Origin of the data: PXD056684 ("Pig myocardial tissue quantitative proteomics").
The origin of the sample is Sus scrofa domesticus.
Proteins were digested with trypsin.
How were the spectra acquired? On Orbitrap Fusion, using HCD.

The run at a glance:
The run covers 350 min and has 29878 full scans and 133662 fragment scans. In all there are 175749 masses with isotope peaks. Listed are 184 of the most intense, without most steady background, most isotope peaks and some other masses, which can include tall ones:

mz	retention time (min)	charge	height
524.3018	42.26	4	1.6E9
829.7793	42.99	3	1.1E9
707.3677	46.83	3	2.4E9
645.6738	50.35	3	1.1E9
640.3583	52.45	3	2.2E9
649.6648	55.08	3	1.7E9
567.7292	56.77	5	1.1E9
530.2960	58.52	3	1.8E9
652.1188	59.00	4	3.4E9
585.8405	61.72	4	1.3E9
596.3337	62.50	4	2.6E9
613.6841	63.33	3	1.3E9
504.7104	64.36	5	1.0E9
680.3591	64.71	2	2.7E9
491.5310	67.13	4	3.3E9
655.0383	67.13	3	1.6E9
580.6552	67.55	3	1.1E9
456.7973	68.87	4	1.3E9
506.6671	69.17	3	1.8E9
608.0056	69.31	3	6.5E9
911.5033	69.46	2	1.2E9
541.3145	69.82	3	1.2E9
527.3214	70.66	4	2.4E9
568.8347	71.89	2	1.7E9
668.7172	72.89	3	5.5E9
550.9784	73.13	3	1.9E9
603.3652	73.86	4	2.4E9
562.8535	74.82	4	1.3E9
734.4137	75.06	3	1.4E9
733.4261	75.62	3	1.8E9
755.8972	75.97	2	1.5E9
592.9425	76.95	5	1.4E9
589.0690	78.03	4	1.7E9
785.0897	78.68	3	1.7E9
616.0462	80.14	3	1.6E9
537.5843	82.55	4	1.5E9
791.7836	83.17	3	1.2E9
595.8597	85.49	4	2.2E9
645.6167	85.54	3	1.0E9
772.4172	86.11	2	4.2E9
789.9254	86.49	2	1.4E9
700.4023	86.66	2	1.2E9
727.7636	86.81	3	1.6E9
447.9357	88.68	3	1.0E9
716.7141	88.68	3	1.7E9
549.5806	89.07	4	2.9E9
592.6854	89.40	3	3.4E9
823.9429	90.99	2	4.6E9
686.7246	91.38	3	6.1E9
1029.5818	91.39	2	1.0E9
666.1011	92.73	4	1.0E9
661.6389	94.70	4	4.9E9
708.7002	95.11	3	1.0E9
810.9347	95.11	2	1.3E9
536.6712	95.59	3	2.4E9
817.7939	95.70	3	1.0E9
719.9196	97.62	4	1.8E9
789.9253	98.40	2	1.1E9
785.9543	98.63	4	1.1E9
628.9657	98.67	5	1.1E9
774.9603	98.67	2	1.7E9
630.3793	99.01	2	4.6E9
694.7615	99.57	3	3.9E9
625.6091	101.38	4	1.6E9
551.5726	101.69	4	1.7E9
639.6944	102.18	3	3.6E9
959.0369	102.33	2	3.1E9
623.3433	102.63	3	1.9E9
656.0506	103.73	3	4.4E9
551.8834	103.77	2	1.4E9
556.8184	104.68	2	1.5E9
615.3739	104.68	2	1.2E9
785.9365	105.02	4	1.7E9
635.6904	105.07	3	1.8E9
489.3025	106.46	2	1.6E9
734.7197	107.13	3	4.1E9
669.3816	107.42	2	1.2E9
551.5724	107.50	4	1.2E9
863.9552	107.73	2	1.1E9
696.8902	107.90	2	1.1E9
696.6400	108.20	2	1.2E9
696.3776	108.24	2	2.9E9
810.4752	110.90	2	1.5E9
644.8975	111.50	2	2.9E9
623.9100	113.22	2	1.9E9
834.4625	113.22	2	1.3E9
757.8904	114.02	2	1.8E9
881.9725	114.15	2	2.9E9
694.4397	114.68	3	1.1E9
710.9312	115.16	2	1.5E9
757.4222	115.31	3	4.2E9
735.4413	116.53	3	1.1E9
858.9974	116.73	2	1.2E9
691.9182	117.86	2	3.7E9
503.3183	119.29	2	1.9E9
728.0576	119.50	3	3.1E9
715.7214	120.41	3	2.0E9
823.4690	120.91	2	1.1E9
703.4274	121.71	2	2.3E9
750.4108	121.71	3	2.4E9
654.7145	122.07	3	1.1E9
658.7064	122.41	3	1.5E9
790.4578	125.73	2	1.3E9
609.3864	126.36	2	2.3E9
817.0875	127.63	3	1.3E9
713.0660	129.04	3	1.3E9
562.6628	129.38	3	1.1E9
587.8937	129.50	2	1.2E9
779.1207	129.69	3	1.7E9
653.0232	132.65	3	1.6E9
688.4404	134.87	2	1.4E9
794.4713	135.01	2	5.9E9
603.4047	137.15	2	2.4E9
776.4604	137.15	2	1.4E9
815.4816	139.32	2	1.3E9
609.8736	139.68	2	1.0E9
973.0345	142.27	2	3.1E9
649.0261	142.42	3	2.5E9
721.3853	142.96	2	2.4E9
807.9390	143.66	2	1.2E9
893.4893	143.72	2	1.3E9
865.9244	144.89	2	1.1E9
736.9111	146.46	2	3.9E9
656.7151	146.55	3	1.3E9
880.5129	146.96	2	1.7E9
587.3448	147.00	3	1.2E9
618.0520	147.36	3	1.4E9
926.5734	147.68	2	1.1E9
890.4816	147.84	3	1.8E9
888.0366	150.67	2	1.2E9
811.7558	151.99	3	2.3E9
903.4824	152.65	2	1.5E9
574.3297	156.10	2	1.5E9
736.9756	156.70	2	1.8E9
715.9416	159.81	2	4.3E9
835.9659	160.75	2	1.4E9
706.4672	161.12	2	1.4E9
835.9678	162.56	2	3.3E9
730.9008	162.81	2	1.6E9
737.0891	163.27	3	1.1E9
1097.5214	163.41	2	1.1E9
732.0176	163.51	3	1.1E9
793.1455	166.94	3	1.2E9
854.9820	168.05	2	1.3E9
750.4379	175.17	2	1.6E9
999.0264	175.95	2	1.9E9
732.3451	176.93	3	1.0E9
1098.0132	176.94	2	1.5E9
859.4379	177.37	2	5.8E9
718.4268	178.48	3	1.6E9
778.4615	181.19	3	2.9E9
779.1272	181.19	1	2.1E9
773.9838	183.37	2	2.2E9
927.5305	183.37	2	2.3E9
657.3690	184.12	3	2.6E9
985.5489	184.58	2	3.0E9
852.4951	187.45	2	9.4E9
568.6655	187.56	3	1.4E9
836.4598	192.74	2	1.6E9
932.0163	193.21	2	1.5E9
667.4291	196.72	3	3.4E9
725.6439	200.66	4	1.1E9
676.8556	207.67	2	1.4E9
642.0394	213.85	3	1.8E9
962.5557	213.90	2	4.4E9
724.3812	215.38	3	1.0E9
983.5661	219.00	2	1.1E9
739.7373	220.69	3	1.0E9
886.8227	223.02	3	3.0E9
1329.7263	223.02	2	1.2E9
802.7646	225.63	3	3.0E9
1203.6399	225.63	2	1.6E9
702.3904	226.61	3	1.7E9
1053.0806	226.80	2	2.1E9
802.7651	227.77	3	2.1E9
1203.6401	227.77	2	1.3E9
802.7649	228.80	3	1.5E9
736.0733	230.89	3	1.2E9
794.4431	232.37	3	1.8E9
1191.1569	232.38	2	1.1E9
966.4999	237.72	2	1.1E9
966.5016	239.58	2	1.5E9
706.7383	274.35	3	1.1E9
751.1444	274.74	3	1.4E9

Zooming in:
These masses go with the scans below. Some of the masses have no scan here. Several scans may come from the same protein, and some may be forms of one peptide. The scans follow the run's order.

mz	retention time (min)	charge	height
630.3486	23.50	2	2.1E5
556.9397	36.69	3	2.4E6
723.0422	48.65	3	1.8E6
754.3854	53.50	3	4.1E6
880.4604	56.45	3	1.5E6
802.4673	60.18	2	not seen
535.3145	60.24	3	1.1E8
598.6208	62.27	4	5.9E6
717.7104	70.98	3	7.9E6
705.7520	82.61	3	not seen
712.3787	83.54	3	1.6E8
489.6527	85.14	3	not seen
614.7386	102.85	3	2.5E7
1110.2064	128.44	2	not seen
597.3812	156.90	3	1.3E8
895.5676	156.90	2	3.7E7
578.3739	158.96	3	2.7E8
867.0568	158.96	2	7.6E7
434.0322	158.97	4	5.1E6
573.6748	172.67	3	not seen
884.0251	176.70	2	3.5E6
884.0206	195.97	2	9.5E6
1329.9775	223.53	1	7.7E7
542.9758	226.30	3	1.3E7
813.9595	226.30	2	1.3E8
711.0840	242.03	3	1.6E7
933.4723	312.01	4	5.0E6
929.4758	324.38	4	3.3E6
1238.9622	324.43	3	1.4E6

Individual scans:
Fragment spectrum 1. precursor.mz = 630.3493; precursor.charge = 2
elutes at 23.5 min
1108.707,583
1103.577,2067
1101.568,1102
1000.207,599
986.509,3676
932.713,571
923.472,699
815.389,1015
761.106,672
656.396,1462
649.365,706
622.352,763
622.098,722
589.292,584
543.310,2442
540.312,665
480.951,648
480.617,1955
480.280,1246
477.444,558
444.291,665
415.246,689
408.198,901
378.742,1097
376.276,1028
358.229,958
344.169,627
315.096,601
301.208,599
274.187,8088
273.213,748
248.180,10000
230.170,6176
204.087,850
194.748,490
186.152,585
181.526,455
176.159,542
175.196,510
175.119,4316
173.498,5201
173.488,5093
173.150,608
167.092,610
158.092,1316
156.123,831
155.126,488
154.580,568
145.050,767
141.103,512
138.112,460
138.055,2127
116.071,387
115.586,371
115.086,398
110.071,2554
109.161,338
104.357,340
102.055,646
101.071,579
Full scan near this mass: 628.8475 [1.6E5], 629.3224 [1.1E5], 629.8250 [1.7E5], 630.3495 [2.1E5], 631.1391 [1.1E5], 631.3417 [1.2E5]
Matches:
- (tmt)-AGGQLQSDVR | firm, 99%
Protein: Nebulin-related-anchoring protein (NRAP, A0A8D1FTZ5)
Assignments: y(2) = 274.187, cleaved tag = 230.170, y(1) = 175.119, b(8) = 986.509, b(4) = 543.310, b(5) = 656.396, y(1)-NH3 = 158.092, b(2) = 358.229, a(1) = 273.213, b(3) = 415.246, b(1) = 301.208, immonium Q = 101.071

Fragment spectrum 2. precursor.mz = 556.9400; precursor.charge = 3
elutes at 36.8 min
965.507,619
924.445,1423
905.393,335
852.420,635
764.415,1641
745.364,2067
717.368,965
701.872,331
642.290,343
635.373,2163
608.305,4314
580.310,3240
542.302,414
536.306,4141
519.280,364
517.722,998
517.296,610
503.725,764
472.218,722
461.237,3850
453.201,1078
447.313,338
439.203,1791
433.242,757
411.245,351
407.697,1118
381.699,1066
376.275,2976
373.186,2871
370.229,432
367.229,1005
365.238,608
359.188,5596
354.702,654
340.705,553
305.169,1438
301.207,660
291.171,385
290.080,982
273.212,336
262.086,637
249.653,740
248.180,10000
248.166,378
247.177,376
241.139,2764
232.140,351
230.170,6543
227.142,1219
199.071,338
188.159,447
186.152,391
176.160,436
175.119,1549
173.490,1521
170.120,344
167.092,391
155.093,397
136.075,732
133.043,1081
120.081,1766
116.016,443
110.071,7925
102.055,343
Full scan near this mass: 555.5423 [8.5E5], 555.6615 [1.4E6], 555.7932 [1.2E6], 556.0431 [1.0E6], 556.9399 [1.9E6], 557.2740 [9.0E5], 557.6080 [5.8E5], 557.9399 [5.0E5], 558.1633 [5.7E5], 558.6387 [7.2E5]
Matches:
- (tmt)-AC(cam)FHC(cam)EVC(cam)K(tmt) | firm, 99%
Protein: Nebulin-related-anchoring protein (NRAP, A0A8D1FTZ5)
Assignments: immonium H = 110.071, cleaved tag = 230.170, b(3) = 608.305, y(2) = 536.306, b(2) = 461.237, a(3) = 580.310, y(1) = 376.275, b(4)²⁺ = 373.186, y(3) = 635.373, b(4) = 745.364, immonium F = 120.081, y(4) = 764.415, y(5) = 924.445, immonium C(cam) = 133.043, b(5)²⁺ = 453.201, b(6)²⁺ = 517.722, int. C(cam)E = 290.080, a(4) = 717.368, a(2) = 433.242, b(1) = 301.207, int. C(cam)E-CO = 262.086, y(2)-NH3 = 519.280, immonium E = 102.055, a(1) = 273.212, b(5) = 905.393

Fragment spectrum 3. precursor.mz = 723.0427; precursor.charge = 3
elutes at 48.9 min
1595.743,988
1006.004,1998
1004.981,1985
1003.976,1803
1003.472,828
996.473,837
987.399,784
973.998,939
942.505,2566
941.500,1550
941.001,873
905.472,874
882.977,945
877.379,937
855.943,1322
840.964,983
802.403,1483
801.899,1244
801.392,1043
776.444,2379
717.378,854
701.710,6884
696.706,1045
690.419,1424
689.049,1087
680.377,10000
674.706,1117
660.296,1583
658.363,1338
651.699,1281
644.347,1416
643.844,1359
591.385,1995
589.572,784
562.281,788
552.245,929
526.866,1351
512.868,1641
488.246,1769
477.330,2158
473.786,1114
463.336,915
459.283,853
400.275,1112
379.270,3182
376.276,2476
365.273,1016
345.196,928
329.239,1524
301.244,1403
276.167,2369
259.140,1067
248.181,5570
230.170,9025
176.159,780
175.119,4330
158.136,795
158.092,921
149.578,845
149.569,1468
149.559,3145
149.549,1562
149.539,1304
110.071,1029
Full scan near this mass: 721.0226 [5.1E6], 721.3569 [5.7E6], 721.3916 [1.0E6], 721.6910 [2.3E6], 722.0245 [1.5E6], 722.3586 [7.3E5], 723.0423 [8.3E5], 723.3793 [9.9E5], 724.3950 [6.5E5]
Matches:
- (tmt)-VAK(tmt)PVVEM(ox)DGDEM(ox)TR | firm, 99%
Protein: Isocitrate dehydrogenase [NADP], mitochondrial (IDH2, P33198)
Assignments: cleaved tag = 230.170, p-CH4SO³⁺ = 701.710, y(1) = 175.119, b(3)²⁺ = 379.270, y(2) = 276.167, b(5)²⁺ = 477.330, b(7)²⁺ = 591.385, y(4)-CH4SO = 488.246, y(6)-CH4SO = 660.296, b(1) = 329.239, a(1) = 301.244, b(6)²⁺ = 526.866, b(2) = 400.275, y(2)-NH3 = 259.140, y(4) = 552.245, y(1)-NH3 = 158.092

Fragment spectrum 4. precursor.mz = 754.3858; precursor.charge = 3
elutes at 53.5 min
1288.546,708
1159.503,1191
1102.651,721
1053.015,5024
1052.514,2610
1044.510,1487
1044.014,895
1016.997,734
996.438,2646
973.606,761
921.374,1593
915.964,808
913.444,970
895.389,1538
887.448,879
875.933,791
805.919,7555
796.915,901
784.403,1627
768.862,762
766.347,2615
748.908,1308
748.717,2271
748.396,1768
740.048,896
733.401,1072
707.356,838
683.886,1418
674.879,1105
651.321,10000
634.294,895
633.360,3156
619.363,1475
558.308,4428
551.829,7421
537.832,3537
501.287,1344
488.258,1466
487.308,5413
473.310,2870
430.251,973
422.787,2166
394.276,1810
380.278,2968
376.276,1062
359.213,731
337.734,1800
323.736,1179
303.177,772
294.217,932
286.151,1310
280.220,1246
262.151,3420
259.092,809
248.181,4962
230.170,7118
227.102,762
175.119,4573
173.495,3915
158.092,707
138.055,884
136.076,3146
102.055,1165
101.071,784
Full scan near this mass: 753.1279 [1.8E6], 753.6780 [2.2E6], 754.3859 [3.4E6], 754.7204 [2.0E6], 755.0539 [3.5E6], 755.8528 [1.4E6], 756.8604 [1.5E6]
Matches:
- (tmt)-K(tmt)SLGEEYTEDYGQQR | firm, 99%
Protein: Nebulin-related-anchoring protein (NRAP, A0A8D1FTZ5)
Assignments: y(5) = 651.321, b(10)²⁺ = 805.919, b(6)²⁺ = 551.829, cleaved tag = 230.170, b(5)²⁺ = 487.308, y(1) = 175.119, b(7)²⁺ = 633.360, immonium Y = 136.076, y(8) = 996.438, y(6) = 766.347, p-NH3³⁺ = 748.717, b(4)²⁺ = 422.787, b(3)²⁺ = 394.276, b(2)²⁺ = 337.734, y(7) = 895.389, b(14)²⁺ 13C = 1044.510, y(4) = 488.258, b(8)²⁺ = 683.886, y(2)-NH3 = 286.151, y(9) = 1159.503, immonium E = 102.055, b(8)-H2O²⁺ = 674.879, b(1)²⁺ = 294.217, b(10)-H2O²⁺ = 796.915, y(5)-NH3 = 634.294, b(14)²⁺ = 1044.014, b(11)²⁺ = 887.448, int. EE = 259.092, b(12)²⁺ = 915.964, immonium Q = 101.071, y(2) = 303.177, b(5) = 973.606, b(6) = 1102.651, y(10) = 1288.546, y(1)-NH3 = 158.092

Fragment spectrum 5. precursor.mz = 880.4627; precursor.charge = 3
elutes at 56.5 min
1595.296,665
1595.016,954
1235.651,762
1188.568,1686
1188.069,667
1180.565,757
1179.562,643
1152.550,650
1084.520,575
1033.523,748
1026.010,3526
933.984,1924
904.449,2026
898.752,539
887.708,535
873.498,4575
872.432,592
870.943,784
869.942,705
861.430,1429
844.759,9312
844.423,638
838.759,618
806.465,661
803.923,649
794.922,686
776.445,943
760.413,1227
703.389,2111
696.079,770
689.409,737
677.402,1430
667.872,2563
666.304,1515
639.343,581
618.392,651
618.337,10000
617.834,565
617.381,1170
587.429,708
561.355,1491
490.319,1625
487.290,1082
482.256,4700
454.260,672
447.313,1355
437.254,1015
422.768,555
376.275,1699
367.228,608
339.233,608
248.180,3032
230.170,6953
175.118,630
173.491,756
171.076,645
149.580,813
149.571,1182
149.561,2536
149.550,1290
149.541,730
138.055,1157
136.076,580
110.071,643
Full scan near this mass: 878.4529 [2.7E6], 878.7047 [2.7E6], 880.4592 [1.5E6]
Matches:
- (tmt)-K(tmt)QEEFDVANSC(cam)PSQANK(tmt) | firm, 99%
Protein: Tripeptidyl-peptidase 2 (A0A480XRV7)
Assignments: b(6)²⁺ = 618.337, cleaved tag = 230.170, y(6) = 873.498, b(7)²⁺ = 667.872, b(8)²⁺ = 703.389, y(1) = 376.275, y(2) = 490.319, y(3) = 561.355, b(9)²⁺ = 760.413, b(4)²⁺ = 487.290, y(6)²⁺ = 437.254, y(5) = 776.445, y(7) = 1033.523, y(4) = 689.409, b(1) = 587.429, b(10)-H2O²⁺ = 794.922, b(10)²⁺ = 803.923, b(3)²⁺ = 422.768

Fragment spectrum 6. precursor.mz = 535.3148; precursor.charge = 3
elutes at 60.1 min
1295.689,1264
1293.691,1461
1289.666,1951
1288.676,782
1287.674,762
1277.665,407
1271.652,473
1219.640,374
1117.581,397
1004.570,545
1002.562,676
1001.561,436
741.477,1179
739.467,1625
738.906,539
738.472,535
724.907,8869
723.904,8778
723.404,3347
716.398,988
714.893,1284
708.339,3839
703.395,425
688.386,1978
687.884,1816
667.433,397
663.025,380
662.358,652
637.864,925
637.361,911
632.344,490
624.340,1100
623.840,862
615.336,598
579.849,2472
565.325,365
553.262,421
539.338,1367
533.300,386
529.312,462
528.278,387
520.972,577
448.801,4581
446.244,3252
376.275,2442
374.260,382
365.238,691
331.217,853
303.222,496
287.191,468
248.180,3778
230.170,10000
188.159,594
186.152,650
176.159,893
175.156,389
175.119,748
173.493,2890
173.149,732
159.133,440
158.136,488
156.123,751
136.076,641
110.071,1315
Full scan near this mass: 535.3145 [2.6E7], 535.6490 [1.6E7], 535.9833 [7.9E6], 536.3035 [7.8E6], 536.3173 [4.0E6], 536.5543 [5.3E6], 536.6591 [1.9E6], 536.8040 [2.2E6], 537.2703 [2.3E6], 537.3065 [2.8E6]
Matches:
- (tmt)-TDFDK(tmt)YK(tmt) | firm, 99%
Protein: Isocitrate dehydrogenase [NADP], mitochondrial (IDH2, P33198)
Assignments: cleaved tag = 230.170, y(3)²⁺ = 448.801, b(4) = 708.339, b(2) = 446.244, y(5)²⁺ = 579.849, y(1) = 376.275, y(2) = 539.338, y(6)²⁺ 13C = 637.864, y(6)²⁺ = 637.361, b(1) = 331.217, immonium Y = 136.076, a(1) = 303.222, p-H2O³⁺ = 529.312, b(5)²⁺ = 533.300

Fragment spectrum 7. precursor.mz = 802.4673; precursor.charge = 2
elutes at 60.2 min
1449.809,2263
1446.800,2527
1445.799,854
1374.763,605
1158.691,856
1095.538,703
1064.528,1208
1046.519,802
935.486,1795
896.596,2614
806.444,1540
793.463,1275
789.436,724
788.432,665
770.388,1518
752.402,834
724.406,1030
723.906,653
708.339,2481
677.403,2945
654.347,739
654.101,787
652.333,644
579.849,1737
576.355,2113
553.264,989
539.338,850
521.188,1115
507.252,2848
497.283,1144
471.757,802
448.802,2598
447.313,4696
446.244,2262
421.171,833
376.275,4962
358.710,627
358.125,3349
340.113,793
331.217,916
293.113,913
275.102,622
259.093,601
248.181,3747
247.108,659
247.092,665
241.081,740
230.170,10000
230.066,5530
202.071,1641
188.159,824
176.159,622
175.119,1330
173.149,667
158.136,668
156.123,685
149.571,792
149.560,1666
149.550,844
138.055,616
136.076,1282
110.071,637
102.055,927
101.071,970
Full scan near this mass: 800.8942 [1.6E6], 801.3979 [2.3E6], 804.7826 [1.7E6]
Same neutral mass as scan 6, in a different charge state and at about the same time. Recurring here: that scan's b(1), b(2), b(4), y(1), y(2) and y(5)²⁺.
Matches:
- (tmt)-TDFDK(tmt)YK(tmt) | firm, 99%
Protein: Isocitrate dehydrogenase [NADP], mitochondrial (IDH2, P33198)
Assignments: cleaved tag = 230.170, y(1) = 376.275, y(3) = 896.596, b(4) = 708.339, b(2) = 446.244, y(5)²⁺ = 579.849, immonium Y = 136.076, p-H2O²⁺ = 793.463, b(1) = 331.217, y(5) = 1158.691, y(2) = 539.338

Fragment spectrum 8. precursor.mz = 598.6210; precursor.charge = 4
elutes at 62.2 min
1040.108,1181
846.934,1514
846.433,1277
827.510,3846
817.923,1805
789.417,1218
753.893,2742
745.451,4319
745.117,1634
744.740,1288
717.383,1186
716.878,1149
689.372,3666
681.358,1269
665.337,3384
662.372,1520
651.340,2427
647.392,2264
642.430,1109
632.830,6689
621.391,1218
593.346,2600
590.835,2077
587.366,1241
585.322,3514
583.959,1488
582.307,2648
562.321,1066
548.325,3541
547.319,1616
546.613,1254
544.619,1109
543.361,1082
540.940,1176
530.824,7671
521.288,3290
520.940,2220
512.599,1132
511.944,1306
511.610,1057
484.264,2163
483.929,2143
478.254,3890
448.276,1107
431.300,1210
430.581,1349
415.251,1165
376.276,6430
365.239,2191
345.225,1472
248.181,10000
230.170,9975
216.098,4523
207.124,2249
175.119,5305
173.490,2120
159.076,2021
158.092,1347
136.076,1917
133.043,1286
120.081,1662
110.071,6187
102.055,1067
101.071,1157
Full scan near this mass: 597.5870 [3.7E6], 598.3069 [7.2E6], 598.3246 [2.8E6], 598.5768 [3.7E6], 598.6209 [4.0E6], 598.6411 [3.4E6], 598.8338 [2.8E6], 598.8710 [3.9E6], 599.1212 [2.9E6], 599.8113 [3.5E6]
Matches:
- (tmt)-K(tmt)ALSSDIVEEQK(tmt)K(tmt) | fair, 70%
Protein: Flavodoxin-like fold domain-containing protein (A0A8D0TTN3), if the peptide is right
Assignments: cleaved tag = 230.170, b(6)²⁺ = 530.824, y(1) = 376.276, b(7)²⁺ = 587.366, y(3)²⁺ = 431.300, immonium Q = 101.071, immonium E = 102.055

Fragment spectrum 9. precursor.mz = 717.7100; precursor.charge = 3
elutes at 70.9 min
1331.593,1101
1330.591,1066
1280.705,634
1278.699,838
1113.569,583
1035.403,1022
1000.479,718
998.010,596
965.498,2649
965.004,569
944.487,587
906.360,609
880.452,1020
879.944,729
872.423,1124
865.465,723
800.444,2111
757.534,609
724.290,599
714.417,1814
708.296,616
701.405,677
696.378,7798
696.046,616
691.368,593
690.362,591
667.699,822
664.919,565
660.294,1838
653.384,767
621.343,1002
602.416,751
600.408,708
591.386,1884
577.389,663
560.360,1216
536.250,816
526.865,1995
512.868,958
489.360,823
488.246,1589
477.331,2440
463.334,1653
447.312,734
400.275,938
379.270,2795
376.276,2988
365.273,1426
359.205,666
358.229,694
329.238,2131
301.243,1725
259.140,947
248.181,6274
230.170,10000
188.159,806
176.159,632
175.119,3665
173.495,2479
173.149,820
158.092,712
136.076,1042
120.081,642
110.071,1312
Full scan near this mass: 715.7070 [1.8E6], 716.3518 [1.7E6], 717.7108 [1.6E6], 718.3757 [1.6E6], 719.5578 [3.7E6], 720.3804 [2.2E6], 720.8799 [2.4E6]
Against scan 3, the neutral mass is about 16.00 Da lighter. The peaks in common include that scan's b(1), b(2), b(3)²⁺, b(5)²⁺, b(6)²⁺, b(7)²⁺ and y(1). Shifted by that mass: scan 3's y(4) to 536.250.
Matches:
- (tmt)-VAK(tmt)PVVEM(ox)DGDEMTR | fair, 65%
- (tmt)-VAK(tmt)PVVEMDGDEM(ox)TR | speculative, 30%
Protein: Isocitrate dehydrogenase [NADP], mitochondrial (IDH2, P33198)
Assignments (best match): cleaved tag = 230.170, p-CH4SO³⁺ = 696.378, y(1) = 175.119, b(3)²⁺ = 379.270, b(5)²⁺ = 477.331, b(1) = 329.238, b(6)²⁺ = 526.865, b(7)²⁺ = 591.386, a(1) = 301.243, y(12)-CH4SO 13C = 1331.593, y(12)-CH4SO = 1330.591, y(9)-CH4SO = 1035.403, y(2)-NH3 = 259.140, b(2) = 400.275, y(4) = 536.250, y(1)-NH3 = 158.092, y(6) = 708.296, y(8)-CH4SO = 906.360, b(3) = 757.534

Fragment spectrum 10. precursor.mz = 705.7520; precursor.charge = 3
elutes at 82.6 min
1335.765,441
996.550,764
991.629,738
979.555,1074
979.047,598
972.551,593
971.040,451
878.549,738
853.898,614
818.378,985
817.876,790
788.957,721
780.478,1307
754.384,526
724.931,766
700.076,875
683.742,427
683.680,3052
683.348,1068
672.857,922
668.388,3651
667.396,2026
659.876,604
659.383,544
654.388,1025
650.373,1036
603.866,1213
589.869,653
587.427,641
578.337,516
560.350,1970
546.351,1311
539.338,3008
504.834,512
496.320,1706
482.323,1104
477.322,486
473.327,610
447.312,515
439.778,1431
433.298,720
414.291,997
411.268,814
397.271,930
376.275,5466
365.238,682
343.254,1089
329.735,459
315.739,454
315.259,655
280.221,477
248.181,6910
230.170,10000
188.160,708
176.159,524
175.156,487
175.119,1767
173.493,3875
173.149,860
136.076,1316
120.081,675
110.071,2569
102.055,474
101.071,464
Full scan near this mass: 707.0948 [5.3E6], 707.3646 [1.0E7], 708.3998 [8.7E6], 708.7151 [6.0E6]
Matches:
- (tmt)-K(tmt)AYGLQSELQYK(tmt) | firm, 99%
Protein: Nebulin-related-anchoring protein (NRAP, A0A8D1FTZ5)
Assignments: cleaved tag = 230.170, y(1) = 376.275, b(8)²⁺ = 668.388, y(2) = 539.338, y(3) = 667.396, b(6)²⁺ = 560.350, b(5)²⁺ = 496.320, b(4)²⁺ = 439.778, immonium Y = 136.076, y(4) = 780.478, b(7)²⁺ = 603.866, y(3)-NH3 = 650.373, p-NH3³⁺ = 700.076, b(3)²⁺ = 411.268, b(9)²⁺ = 724.931, y(6) = 996.550, b(4) = 878.549, b(5) = 991.629, b(10)²⁺ = 788.957, b(1) = 587.427, b(8)-NH3²⁺ = 659.876, b(8)-H2O²⁺ = 659.383, immonium E = 102.055, immonium Q = 101.071, b(2)²⁺ = 329.735, b(8) = 1335.765

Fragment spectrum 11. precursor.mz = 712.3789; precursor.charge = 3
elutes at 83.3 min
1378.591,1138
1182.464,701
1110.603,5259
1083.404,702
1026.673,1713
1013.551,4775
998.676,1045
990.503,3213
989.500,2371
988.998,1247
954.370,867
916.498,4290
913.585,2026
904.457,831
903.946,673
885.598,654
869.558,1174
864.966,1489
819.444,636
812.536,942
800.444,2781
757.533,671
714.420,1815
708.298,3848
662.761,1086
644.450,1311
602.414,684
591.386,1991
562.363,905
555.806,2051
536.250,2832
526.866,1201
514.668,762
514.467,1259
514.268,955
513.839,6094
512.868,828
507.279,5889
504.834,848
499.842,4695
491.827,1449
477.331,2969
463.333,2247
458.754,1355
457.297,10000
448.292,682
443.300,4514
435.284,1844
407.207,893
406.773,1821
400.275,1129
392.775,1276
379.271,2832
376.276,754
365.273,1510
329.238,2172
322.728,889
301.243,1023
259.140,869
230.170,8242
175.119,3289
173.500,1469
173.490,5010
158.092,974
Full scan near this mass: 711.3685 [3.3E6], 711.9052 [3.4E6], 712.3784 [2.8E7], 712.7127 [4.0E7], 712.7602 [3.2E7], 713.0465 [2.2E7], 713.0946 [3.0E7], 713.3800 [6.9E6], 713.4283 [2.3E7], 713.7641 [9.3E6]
Against scan 3, this peptide measures about 31.99 Da lighter. Shared peaks include scan 3's b(1), b(2), b(3)²⁺, b(5)²⁺, b(6)²⁺, b(7)²⁺ and y(1).
Matches:
- (tmt)-VAK(tmt)PVVEMDGDEMTR | firm, 99%
Protein: Isocitrate dehydrogenase [NADP], mitochondrial (IDH2, P33198)
Assignments: cleaved tag = 230.170, y(6) = 708.298, y(1) = 175.119, b(5)²⁺ = 477.331, b(3)²⁺ = 379.271, y(4) = 536.250, b(11)²⁺ = 800.444, b(1) = 329.238, b(7)²⁺ = 591.386, b(9)²⁺ = 714.420, b(12)²⁺ = 864.966, b(6)²⁺ = 526.866, y(12) = 1378.591, b(2) = 400.275, a(1) = 301.243, y(1)-NH3 = 158.092, y(3) = 407.207, y(2)-NH3 = 259.140, y(8) = 954.370, y(9) = 1083.404, y(14)²⁺ = 903.946, b(3) = 757.533
Probable co-eluting peptide: (tmt)-GK(tmt)PATLPPPAQVQAFR (3+, m/z 712.76): b(2) = 644.450, b(4) = 812.536, y(7) = 819.444, b(5) = 913.585, y(8) = 916.498, y(9) = 1013.551, b(6) = 1026.673, y(10) = 1110.603

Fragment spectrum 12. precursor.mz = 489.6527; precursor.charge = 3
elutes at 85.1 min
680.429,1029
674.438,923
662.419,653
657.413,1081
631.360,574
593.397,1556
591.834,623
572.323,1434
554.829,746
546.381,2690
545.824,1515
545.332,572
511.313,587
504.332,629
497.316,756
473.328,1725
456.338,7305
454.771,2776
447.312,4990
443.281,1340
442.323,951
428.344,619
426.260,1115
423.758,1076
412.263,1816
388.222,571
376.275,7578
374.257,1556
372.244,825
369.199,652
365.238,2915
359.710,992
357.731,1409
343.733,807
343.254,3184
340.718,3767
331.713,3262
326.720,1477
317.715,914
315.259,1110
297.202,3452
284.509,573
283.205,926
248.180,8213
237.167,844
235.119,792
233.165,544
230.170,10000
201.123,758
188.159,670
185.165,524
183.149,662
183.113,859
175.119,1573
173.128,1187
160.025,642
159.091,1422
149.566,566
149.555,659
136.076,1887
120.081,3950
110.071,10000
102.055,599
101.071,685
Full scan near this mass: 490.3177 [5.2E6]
Matches:
- (tmt)-LLHSLQVAK(tmt) | firm, 99%
Protein: Nebulin-related-anchoring protein (NRAP, A0A8D1FTZ5)
Assignments: immonium H = 110.071, cleaved tag = 230.170, y(1) = 376.275, b(2) = 456.338, y(2) = 447.312, b(4)²⁺ = 340.718, b(3)²⁺ = 297.202, b(4)-H2O²⁺ = 331.713, b(1) = 343.254, y(3) = 546.381, b(3) = 593.397, int. SL-CO = 173.128, a(1) = 315.259, y(4)-NH3 = 657.413, b(4) = 680.429, y(4) = 674.438, int. SL-H2O = 183.113, int. SL = 201.123, immonium Q = 101.071, b(4)-H2O = 662.419, a(2) = 428.344

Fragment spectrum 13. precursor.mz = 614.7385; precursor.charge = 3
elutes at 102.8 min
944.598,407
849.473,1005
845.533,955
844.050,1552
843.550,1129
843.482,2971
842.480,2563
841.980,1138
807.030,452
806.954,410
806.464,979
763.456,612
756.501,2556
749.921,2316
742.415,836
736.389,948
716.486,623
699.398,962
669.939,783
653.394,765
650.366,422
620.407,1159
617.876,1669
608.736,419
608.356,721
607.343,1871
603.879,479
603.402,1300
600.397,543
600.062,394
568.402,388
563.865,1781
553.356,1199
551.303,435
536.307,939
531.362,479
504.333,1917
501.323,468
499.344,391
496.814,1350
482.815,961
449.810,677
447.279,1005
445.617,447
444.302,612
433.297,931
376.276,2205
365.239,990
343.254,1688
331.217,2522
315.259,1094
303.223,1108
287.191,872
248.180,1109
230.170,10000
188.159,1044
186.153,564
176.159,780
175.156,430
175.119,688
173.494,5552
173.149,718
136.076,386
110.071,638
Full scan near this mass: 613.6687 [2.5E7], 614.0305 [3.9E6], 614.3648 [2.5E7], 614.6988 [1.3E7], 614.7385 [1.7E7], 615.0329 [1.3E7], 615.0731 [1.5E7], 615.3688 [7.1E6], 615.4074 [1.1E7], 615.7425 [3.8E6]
Matches:
- (tmt)-TPIK(tmt)VELVAGK(tmt) | firm, 99%
Protein: CDGSH iron sulfur domain 3 (CISD3, A0A4X1UIQ5)
Assignments: cleaved tag = 230.170, y(10)²⁺ = 756.501, b(1) = 331.217, y(1) = 376.276, y(3) = 504.333, b(6)²⁺ = 563.865, y(4) = 603.402, b(7)²⁺ = 620.407, a(1) = 303.223, y(6) = 845.533, y(2) = 433.297, b(8)²⁺ = 669.939, b(4)²⁺ = 449.810, y(5) = 716.486, p-H2O³⁺ = 608.736, y(7) = 944.598, b(5)²⁺ = 499.344, int. PIK(tmt) = 568.402

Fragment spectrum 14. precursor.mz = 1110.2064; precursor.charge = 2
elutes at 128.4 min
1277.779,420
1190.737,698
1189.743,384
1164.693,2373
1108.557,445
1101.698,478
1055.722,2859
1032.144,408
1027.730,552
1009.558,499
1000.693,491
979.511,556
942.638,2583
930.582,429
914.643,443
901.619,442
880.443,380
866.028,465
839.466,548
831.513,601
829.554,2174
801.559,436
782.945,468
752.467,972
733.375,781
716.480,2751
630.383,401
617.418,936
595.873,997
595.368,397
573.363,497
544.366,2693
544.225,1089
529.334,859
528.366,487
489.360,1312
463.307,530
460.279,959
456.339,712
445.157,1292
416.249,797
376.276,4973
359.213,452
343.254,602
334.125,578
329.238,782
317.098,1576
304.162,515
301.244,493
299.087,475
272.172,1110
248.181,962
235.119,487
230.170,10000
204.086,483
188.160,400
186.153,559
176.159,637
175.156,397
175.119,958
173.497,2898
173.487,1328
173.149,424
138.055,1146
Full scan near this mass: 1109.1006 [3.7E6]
Matches:
- (tmt)-EK(tmt)LILPHVDVQLK(tmt) | firm, 99%
Protein: Isocitrate dehydrogenase [NADP], mitochondrial (IDH2, P33198)
Assignments: cleaved tag = 230.170, y(1) = 376.276, b(5) = 1055.722, b(4) = 942.638, y(8) = 1164.693, b(3) = 829.554, y(2) = 489.360, b(9)²⁺ = 752.467, y(3) = 617.418, y(5) = 831.513, a(5) = 1027.730, p-NH3²⁺ = 1101.698, b(11)²⁺ = 866.028, b(1) = 359.213, a(4) = 914.643, a(3) = 801.559, y(6) = 930.582, y(9) = 1277.779, y(9)-H2O²⁺ = 630.383

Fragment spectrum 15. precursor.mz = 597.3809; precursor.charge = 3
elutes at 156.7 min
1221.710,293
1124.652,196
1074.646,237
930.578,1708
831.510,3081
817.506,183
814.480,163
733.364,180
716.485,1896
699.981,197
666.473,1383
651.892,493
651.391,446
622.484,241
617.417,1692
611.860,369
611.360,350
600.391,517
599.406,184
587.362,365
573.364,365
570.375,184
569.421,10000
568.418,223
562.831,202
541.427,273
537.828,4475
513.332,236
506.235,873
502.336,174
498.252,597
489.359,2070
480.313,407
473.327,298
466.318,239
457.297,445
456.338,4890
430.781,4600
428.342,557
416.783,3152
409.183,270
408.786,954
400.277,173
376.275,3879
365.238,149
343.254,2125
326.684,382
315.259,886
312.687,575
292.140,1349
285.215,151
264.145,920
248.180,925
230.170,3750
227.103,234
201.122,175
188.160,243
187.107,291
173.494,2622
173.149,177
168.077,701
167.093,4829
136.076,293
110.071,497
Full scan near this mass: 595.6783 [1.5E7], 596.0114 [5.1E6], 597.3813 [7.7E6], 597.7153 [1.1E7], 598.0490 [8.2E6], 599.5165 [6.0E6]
Compared with scan 14, this peptide measures about 429.28 Da lighter. Recurring here: that scan's y(1), y(2), y(3), y(5) and y(6). Shifted by that mass, divided by the ion's charge: that scan's b(9)²⁺ to 537.828 (b(7)²⁺ here), b(11)²⁺ to 651.391 (b(9)²⁺ here).
Matches:
- (tmt)-LILPH(cam)VDVQLK(tmt) | good, 90%
Protein: Isocitrate dehydrogenase [NADP], mitochondrial (IDH2, P33198)
Assignments: b(3) = 569.421, b(2) = 456.338, b(5)²⁺ = 430.781, b(7)²⁺ = 537.828, y(1) = 376.275, cleaved tag = 230.170, y(5) = 831.510, b(1) = 343.254, y(2) = 489.359, y(4) = 716.485, y(6) = 930.578, y(3) = 617.417, b(4) = 666.473, int. PH(cam) = 292.140, int. PH(cam)-CO = 264.145, a(1) = 315.259, int. PH(cam)VD = 506.235, a(2) = 428.342, y(3)-NH3 = 600.391, immonium H = 110.071, b(9)²⁺ 13C = 651.892, b(9)²⁺ = 651.391, b(6)²⁺ = 480.313, y(8)²⁺ 13C = 611.860, b(8)²⁺ = 587.362, y(8)²⁺ = 611.360, y(8) = 1221.710, a(3) = 541.427, int. H(cam)VD = 409.183, b(7) = 1074.646, y(7)²⁺ = 562.831, y(7) = 1124.652, y(3)-H2O = 599.406, int. PH(cam)VDVQ = 733.364, y(5)-NH3 = 814.480

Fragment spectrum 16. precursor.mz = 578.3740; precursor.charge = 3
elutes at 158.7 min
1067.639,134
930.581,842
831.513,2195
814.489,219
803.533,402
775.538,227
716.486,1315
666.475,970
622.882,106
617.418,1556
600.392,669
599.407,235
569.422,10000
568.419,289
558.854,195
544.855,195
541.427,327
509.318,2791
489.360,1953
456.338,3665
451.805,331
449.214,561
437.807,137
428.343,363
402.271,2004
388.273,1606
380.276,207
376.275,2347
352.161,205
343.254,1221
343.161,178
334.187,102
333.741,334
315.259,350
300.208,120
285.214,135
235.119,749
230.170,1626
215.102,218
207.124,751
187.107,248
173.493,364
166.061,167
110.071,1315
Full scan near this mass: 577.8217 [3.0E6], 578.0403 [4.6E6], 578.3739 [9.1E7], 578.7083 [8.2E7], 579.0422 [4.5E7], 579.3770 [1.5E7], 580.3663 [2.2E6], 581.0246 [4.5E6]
Relative to scan 15, the neutral mass is about 57.02 Da lighter. The peaks in common include that scan's b(3), b(4), y(1), y(2), y(3), y(4), y(5) and y(6). Moved by the same mass, divided by the ion's charge: that scan's b(5)²⁺ to 402.271, b(6)²⁺ to 451.805, b(7)²⁺ to 509.318, b(8)²⁺ to 558.854, b(9)²⁺ to 622.882.
Matches:
- (tmt)-LILPHVDVQLK(tmt) | firm, 99%
Protein: Isocitrate dehydrogenase [NADP], mitochondrial (IDH2, P33198)
Assignments: b(3) = 569.422, b(2) = 456.338, b(7)²⁺ = 509.318, y(1) = 376.275, y(5) = 831.513, b(5)²⁺ = 402.271, y(2) = 489.360, cleaved tag = 230.170, y(3) = 617.418, immonium H = 110.071, y(4) = 716.486, b(1) = 343.254, b(4) = 666.475, y(6) = 930.581, int. PH-CO = 207.124, int. PH = 235.119, y(3)-NH3 = 600.392, int. PHVD = 449.214, b(5) = 803.533, a(2) = 428.343, a(1) = 315.259, b(6)²⁺ = 451.805, a(3) = 541.427, int. VD-CO = 187.107, y(3)-H2O = 599.407, a(5) = 775.538, y(5)-NH3 = 814.489, int. VD = 215.102, int. HVD = 352.161, b(8)²⁺ = 558.854, int. DVQ = 343.161, y(7) = 1067.639, b(9)²⁺ = 622.882, int. PHV = 334.187

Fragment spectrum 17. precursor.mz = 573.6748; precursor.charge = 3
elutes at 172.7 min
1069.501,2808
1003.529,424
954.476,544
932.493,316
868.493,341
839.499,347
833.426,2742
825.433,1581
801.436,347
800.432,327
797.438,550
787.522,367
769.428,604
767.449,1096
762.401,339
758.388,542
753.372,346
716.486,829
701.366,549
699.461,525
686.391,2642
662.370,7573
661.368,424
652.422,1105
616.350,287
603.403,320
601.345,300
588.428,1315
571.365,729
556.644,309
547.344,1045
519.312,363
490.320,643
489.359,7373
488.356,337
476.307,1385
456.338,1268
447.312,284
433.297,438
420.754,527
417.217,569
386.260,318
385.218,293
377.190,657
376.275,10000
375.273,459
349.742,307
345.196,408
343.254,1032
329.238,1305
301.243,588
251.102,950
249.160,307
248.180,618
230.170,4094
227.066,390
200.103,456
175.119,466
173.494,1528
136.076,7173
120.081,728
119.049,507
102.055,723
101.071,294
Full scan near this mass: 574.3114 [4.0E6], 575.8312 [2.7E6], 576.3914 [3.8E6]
Matches:
- (tmt)-LIDDM(ox)VAQVLK(tmt) | firm, 99%
Protein: Isocitrate dehydrogenase [NADP], mitochondrial (IDH2, P33198)
Assignments: y(1) = 376.275, y(2) = 489.359, cleaved tag = 230.170, b(5) = 833.426, b(4) = 686.391, y(3) = 588.428, b(2) = 456.338, b(1) = 343.254, y(4) = 716.486, b(3) = 571.365, b(5)-CH4SO = 769.428, y(4)-NH3 = 699.461, b(7) = 1003.529, y(5) = 787.522, b(6)-CH4SO = 868.493, b(6) = 932.493, immonium Q = 101.071
Probable co-eluting peptide: (tmt)-VFADYEDYIK(tmt) (3+, m/z 574.31): b(2) = 476.307, b(3) = 547.344, y(3) = 652.422, b(4) = 662.370, y(4) = 767.449, b(5) = 825.433, b(6) = 954.476, b(7) = 1069.501

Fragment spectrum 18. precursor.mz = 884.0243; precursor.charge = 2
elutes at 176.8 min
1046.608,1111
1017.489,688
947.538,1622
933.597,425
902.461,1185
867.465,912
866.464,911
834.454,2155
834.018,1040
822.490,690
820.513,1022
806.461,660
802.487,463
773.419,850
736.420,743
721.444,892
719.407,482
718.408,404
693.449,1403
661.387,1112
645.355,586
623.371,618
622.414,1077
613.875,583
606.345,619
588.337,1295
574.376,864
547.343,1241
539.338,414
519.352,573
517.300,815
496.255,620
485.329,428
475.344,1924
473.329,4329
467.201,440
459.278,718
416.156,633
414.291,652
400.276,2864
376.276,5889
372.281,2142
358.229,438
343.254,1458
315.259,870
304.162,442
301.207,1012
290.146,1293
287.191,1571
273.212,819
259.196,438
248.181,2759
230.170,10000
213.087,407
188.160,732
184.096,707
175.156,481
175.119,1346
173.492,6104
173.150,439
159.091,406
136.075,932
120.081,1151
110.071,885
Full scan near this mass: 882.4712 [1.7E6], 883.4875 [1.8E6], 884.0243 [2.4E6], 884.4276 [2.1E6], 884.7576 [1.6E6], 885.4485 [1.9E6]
Matches:
- (tmt)-AGTFK(succ)IVFTPK(tmt) | good, 90%
Protein: Isocitrate dehydrogenase [NADP], mitochondrial (IDH2, P33198)
Assignments: cleaved tag = 230.170, y(1) = 376.276, y(2) = 473.329, b(5) = 834.454, b(6) = 947.538, b(4)-H2O = 588.337, immonium F = 120.081, b(7) = 1046.608, y(5) = 820.513, b(1) = 301.207, y(4) = 721.444, y(3) = 574.376, a(1) = 273.212, b(3) = 459.278, a(5) = 806.461, b(4) = 606.345, b(2) = 358.229, y(6) = 933.597

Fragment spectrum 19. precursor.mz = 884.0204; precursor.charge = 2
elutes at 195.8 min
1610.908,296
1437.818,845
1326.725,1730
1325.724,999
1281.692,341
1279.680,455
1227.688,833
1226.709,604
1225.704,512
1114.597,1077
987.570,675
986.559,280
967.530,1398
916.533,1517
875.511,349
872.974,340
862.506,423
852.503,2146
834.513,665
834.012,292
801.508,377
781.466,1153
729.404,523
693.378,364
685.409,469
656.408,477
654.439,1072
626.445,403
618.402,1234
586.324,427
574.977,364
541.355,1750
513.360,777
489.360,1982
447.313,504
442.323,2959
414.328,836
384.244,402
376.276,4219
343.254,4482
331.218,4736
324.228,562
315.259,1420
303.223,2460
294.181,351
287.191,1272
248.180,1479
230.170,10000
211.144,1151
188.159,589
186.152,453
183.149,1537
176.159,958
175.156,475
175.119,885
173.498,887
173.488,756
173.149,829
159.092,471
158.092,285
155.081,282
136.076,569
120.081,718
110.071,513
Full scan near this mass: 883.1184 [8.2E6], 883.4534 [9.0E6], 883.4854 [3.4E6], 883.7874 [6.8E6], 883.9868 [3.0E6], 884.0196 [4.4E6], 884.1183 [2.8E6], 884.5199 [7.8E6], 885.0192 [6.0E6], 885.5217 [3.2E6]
Matches:
- (tmt)-LVPGWTK(succ)PITIGR | tentative, 40%
Protein: Isocitrate dehydrogenase [NADP], mitochondrial (IDH2, P33198), if the peptide is right
Assignments: cleaved tag = 230.170, b(1) = 343.254, b(2) = 442.323, a(1) = 315.259, y(11) = 1325.724, y(1) = 175.119, a(2) = 414.328, y(6) = 656.408, immonium W = 159.092, y(9)²⁺ = 586.324, p-NH3²⁺ = 875.511, y(1)-NH3 = 158.092

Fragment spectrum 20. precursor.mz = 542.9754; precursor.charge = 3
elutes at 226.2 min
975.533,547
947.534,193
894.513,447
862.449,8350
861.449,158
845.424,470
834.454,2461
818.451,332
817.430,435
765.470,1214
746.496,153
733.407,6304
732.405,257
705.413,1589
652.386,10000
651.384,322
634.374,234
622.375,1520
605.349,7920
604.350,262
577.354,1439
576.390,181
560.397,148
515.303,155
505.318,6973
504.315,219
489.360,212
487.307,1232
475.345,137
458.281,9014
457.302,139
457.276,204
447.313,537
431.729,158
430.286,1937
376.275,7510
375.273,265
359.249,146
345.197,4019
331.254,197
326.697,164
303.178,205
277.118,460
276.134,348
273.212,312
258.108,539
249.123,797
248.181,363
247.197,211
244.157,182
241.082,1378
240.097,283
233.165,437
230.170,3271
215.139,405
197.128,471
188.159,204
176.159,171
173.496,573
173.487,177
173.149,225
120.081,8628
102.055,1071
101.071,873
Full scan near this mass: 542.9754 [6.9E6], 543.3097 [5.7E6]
Matches:
- (tmt)-DIFQEIFEK(tmt) | firm, 99%
Protein: Isocitrate dehydrogenase [NADP], mitochondrial (IDH2, P33198)
Assignments: y(3) = 652.386, b(2) = 458.281, immonium F = 120.081, b(5) = 862.449, b(3) = 605.349, y(1) = 376.275, y(2) = 505.318, b(4) = 733.407, b(1) = 345.197, cleaved tag = 230.170, a(5) = 834.454, a(2) = 430.286, a(4) = 705.413, a(3) = 577.354, y(2)-H2O = 487.307, y(4) = 765.470, immonium E = 102.055, immonium Q = 101.071, int. FE-CO = 249.123, b(6) = 975.533, int. QE = 258.108, b(5)-NH3 = 845.424, int. FE = 277.118, y(5) = 894.513, int. FQ = 276.134, int. QE-H2O = 240.097, y(3)-H2O = 634.374, a(6) = 947.534, y(2)-H2O²⁺ = 244.157, y(3)²⁺ = 326.697, y(1)-NH3 = 359.249

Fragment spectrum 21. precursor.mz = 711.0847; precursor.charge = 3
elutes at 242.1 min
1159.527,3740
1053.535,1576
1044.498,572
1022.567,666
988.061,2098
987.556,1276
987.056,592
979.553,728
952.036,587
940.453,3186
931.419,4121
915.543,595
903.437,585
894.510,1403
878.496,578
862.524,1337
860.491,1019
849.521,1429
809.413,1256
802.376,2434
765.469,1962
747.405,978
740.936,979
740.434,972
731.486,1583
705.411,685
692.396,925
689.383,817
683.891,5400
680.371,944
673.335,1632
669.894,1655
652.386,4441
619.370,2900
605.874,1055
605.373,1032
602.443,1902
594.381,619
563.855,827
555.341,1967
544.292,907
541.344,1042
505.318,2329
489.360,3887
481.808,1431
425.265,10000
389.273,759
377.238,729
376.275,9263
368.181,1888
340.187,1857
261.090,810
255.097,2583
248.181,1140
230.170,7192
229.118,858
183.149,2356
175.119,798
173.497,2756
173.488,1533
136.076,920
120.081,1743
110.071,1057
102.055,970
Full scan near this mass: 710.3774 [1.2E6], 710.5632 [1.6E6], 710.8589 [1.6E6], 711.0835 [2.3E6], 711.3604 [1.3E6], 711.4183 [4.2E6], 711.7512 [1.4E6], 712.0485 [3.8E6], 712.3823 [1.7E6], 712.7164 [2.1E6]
Against scan 20, the neutral mass is about 504.33 Da heavier. Recurring here: that scan's y(1), y(2), y(3), y(4) and y(5). Shifted by that mass: scan 20's b(1) to 849.521 (b(3) here).
Matches:
- (tmt)-FK(tmt)DIFQEIFEK(tmt) | firm, 99%
Protein: Isocitrate dehydrogenase [NADP], mitochondrial (IDH2, P33198)
Assignments: b(3)²⁺ = 425.265, y(1) = 376.275, cleaved tag = 230.170, b(7)²⁺ = 683.891, y(3) = 652.386, b(6)²⁺ = 619.370, y(2) = 505.318, b(5)²⁺ = 555.341, y(4) = 765.469, immonium F = 120.081, b(4)²⁺ = 481.808, b(3) = 849.521, y(5) = 894.510, b(8)²⁺ 13C = 740.936, b(8)²⁺ = 740.434, immonium E = 102.055, b(1) = 377.238, p-NH3³⁺ = 705.411, y(6) = 1022.567, b(10)²⁺ = 878.496
Probable co-eluting peptide: (tmt)-GAGEEEEIDIMELLK(tmt) (3+, m/z 712.05): y(2) = 489.360, b(4) = 544.292, y(3) = 602.443, b(5) = 673.335, y(4) = 731.486, b(6) = 802.376, y(5) = 862.524, b(7) = 931.419, b(8) = 1044.498, b(9) = 1159.527

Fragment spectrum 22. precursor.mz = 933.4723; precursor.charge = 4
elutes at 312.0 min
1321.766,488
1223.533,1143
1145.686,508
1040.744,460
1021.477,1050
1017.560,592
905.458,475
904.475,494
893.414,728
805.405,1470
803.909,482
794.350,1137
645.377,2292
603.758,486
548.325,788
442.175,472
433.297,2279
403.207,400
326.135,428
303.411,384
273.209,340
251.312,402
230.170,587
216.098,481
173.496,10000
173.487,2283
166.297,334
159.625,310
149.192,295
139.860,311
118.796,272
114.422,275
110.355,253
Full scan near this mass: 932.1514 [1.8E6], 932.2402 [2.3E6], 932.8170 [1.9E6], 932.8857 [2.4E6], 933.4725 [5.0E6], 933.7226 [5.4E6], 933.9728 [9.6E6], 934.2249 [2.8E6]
Matches:
- (tmt)-NYDGDVQSDILAQGFGSLGLM(ox)TSVLVC(cam)PDGK(tmt) | good, 90%
Protein: Isocitrate dehydrogenase [NADP], mitochondrial (IDH2, P33198)
Assignments: y(4) = 645.377, y(2) = 433.297, y(5) = 805.405, b(9) = 1223.533, b(5) = 794.350, b(7) = 1021.477, y(3) = 548.325, b(6) = 893.414, y(7) = 1017.560, cleaved tag = 230.170, y(6) = 904.475, y(5)²⁺ = 403.207

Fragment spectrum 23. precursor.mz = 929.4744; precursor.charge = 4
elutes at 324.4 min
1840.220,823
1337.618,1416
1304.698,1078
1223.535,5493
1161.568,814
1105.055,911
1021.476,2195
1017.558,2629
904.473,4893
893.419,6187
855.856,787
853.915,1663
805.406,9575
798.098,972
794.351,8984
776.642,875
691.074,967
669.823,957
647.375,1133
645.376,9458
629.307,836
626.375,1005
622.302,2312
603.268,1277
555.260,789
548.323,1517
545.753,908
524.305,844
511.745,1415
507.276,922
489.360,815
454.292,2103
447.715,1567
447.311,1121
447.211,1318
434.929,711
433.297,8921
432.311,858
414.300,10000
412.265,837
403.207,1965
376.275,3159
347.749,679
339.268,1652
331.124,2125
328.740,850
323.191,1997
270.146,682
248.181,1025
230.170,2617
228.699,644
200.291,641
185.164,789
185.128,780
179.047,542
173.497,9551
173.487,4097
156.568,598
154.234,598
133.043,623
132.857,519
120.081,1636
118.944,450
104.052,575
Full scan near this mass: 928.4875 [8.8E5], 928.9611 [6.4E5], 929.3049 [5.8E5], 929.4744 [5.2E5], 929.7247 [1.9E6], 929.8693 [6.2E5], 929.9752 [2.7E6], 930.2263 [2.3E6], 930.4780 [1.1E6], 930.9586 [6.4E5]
Compared with scan 22, the neutral mass is about 15.99 Da lighter. Shared peaks include that scan's b(9), y(2), y(3), y(4), y(5), y(5)²⁺, y(6) and y(7).
Matches:
- (tmt)-NYDGDVQSDILAQGFGSLGLMTSVLVC(cam)PDGK(tmt) | good, 90%
Protein: Isocitrate dehydrogenase [NADP], mitochondrial (IDH2, P33198)
Assignments: y(5) = 805.406, y(4) = 645.376, b(5) = 794.351, y(2) = 433.297, b(6) = 893.419, b(9) = 1223.535, y(6) = 904.473, y(1) = 376.275, y(7) = 1017.558, cleaved tag = 230.170, b(3) = 622.302, b(7) = 1021.476, int. QSD = 331.124, y(4)²⁺ = 323.191, y(5)²⁺ = 403.207, immonium F = 120.081, y(3) = 548.323, y(10) = 1304.698, b(2) = 507.276, int. LA = 185.128, immonium C(cam) = 133.043, immonium M = 104.052

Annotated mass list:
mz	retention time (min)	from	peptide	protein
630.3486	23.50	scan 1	(tmt)-AGGQLQSDVR	NRAP
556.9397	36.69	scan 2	(tmt)-AC(cam)FHC(cam)EVC(cam)K(tmt)	NRAP
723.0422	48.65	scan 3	(tmt)-VAK(tmt)PVVEM(ox)DGDEM(ox)TR	IDH2
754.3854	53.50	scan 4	(tmt)-K(tmt)SLGEEYTEDYGQQR	NRAP
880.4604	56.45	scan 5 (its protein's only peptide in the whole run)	(tmt)-K(tmt)QEEFDVANSC(cam)PSQANK(tmt)	Tripeptidyl-peptidase 2 (A0A480XRV7) (rests on one peptide)
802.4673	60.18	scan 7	(tmt)-TDFDK(tmt)YK(tmt)	IDH2
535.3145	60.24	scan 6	(tmt)-TDFDK(tmt)YK(tmt)	IDH2
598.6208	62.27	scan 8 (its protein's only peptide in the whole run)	(tmt)-K(tmt)ALSSDIVEEQK(tmt)K(tmt) (uncertain)	Flavodoxin-like fold domain-containing protein (A0A8D0TTN3), if the peptide is right (rests on one peptide)
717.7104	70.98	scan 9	(tmt)-VAK(tmt)PVVEM(ox)DGDEMTR (site uncertain)	IDH2
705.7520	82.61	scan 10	(tmt)-K(tmt)AYGLQSELQYK(tmt)	NRAP
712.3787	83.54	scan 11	(tmt)-VAK(tmt)PVVEMDGDEMTR	IDH2
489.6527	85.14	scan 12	(tmt)-LLHSLQVAK(tmt)	NRAP
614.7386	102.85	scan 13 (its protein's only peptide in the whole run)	(tmt)-TPIK(tmt)VELVAGK(tmt)	CISD3 (rests on one peptide)
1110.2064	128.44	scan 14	(tmt)-EK(tmt)LILPHVDVQLK(tmt)	IDH2
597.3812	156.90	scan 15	(tmt)-LILPH(cam)VDVQLK(tmt)	IDH2
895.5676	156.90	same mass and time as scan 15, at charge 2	(tmt)-LILPH(cam)VDVQLK(tmt)	IDH2
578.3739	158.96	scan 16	(tmt)-LILPHVDVQLK(tmt)	IDH2
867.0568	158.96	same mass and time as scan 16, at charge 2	(tmt)-LILPHVDVQLK(tmt)	IDH2
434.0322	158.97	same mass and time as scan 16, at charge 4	(tmt)-LILPHVDVQLK(tmt)	IDH2
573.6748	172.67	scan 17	(tmt)-LIDDM(ox)VAQVLK(tmt)	IDH2
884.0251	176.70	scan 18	(tmt)-AGTFK(succ)IVFTPK(tmt)	IDH2
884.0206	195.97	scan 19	(tmt)-LVPGWTK(succ)PITIGR (only a guess)	IDH2, if the peptide is right
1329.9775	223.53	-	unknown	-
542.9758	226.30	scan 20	(tmt)-DIFQEIFEK(tmt)	IDH2
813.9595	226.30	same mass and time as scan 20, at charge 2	(tmt)-DIFQEIFEK(tmt)	IDH2
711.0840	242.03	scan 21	(tmt)-FK(tmt)DIFQEIFEK(tmt)	IDH2
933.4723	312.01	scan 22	(tmt)-NYDGDVQSDILAQGFGSLGLM(ox)TSVLVC(cam)PDGK(tmt)	IDH2
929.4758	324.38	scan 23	(tmt)-NYDGDVQSDILAQGFGSLGLMTSVLVC(cam)PDGK(tmt)	IDH2
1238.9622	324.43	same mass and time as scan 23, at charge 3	(tmt)-NYDGDVQSDILAQGFGSLGLMTSVLVC(cam)PDGK(tmt)	IDH2

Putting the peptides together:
- Scans 1, 2, 4, 10 and 12: 5 peptides of Nebulin-related-anchoring protein (NRAP, A0A8D1FTZ5). These scans cover residues 29-37, 150-164, 217-226, 601-609 and 672-683 of its 1739 residues.
- Scans 3, 6, 7, 9, 11, 14, 15, 16, 17, 18, 20, 21, 22 and 23: 9 peptides of Isocitrate dehydrogenase [NADP], mitochondrial (IDH2, P33198). These scans cover residues 15-29, 37-49, 158-168, 231-241, 245-251, 258-268 and 279-309 of its 421 residues. Scan 19 may belong here too.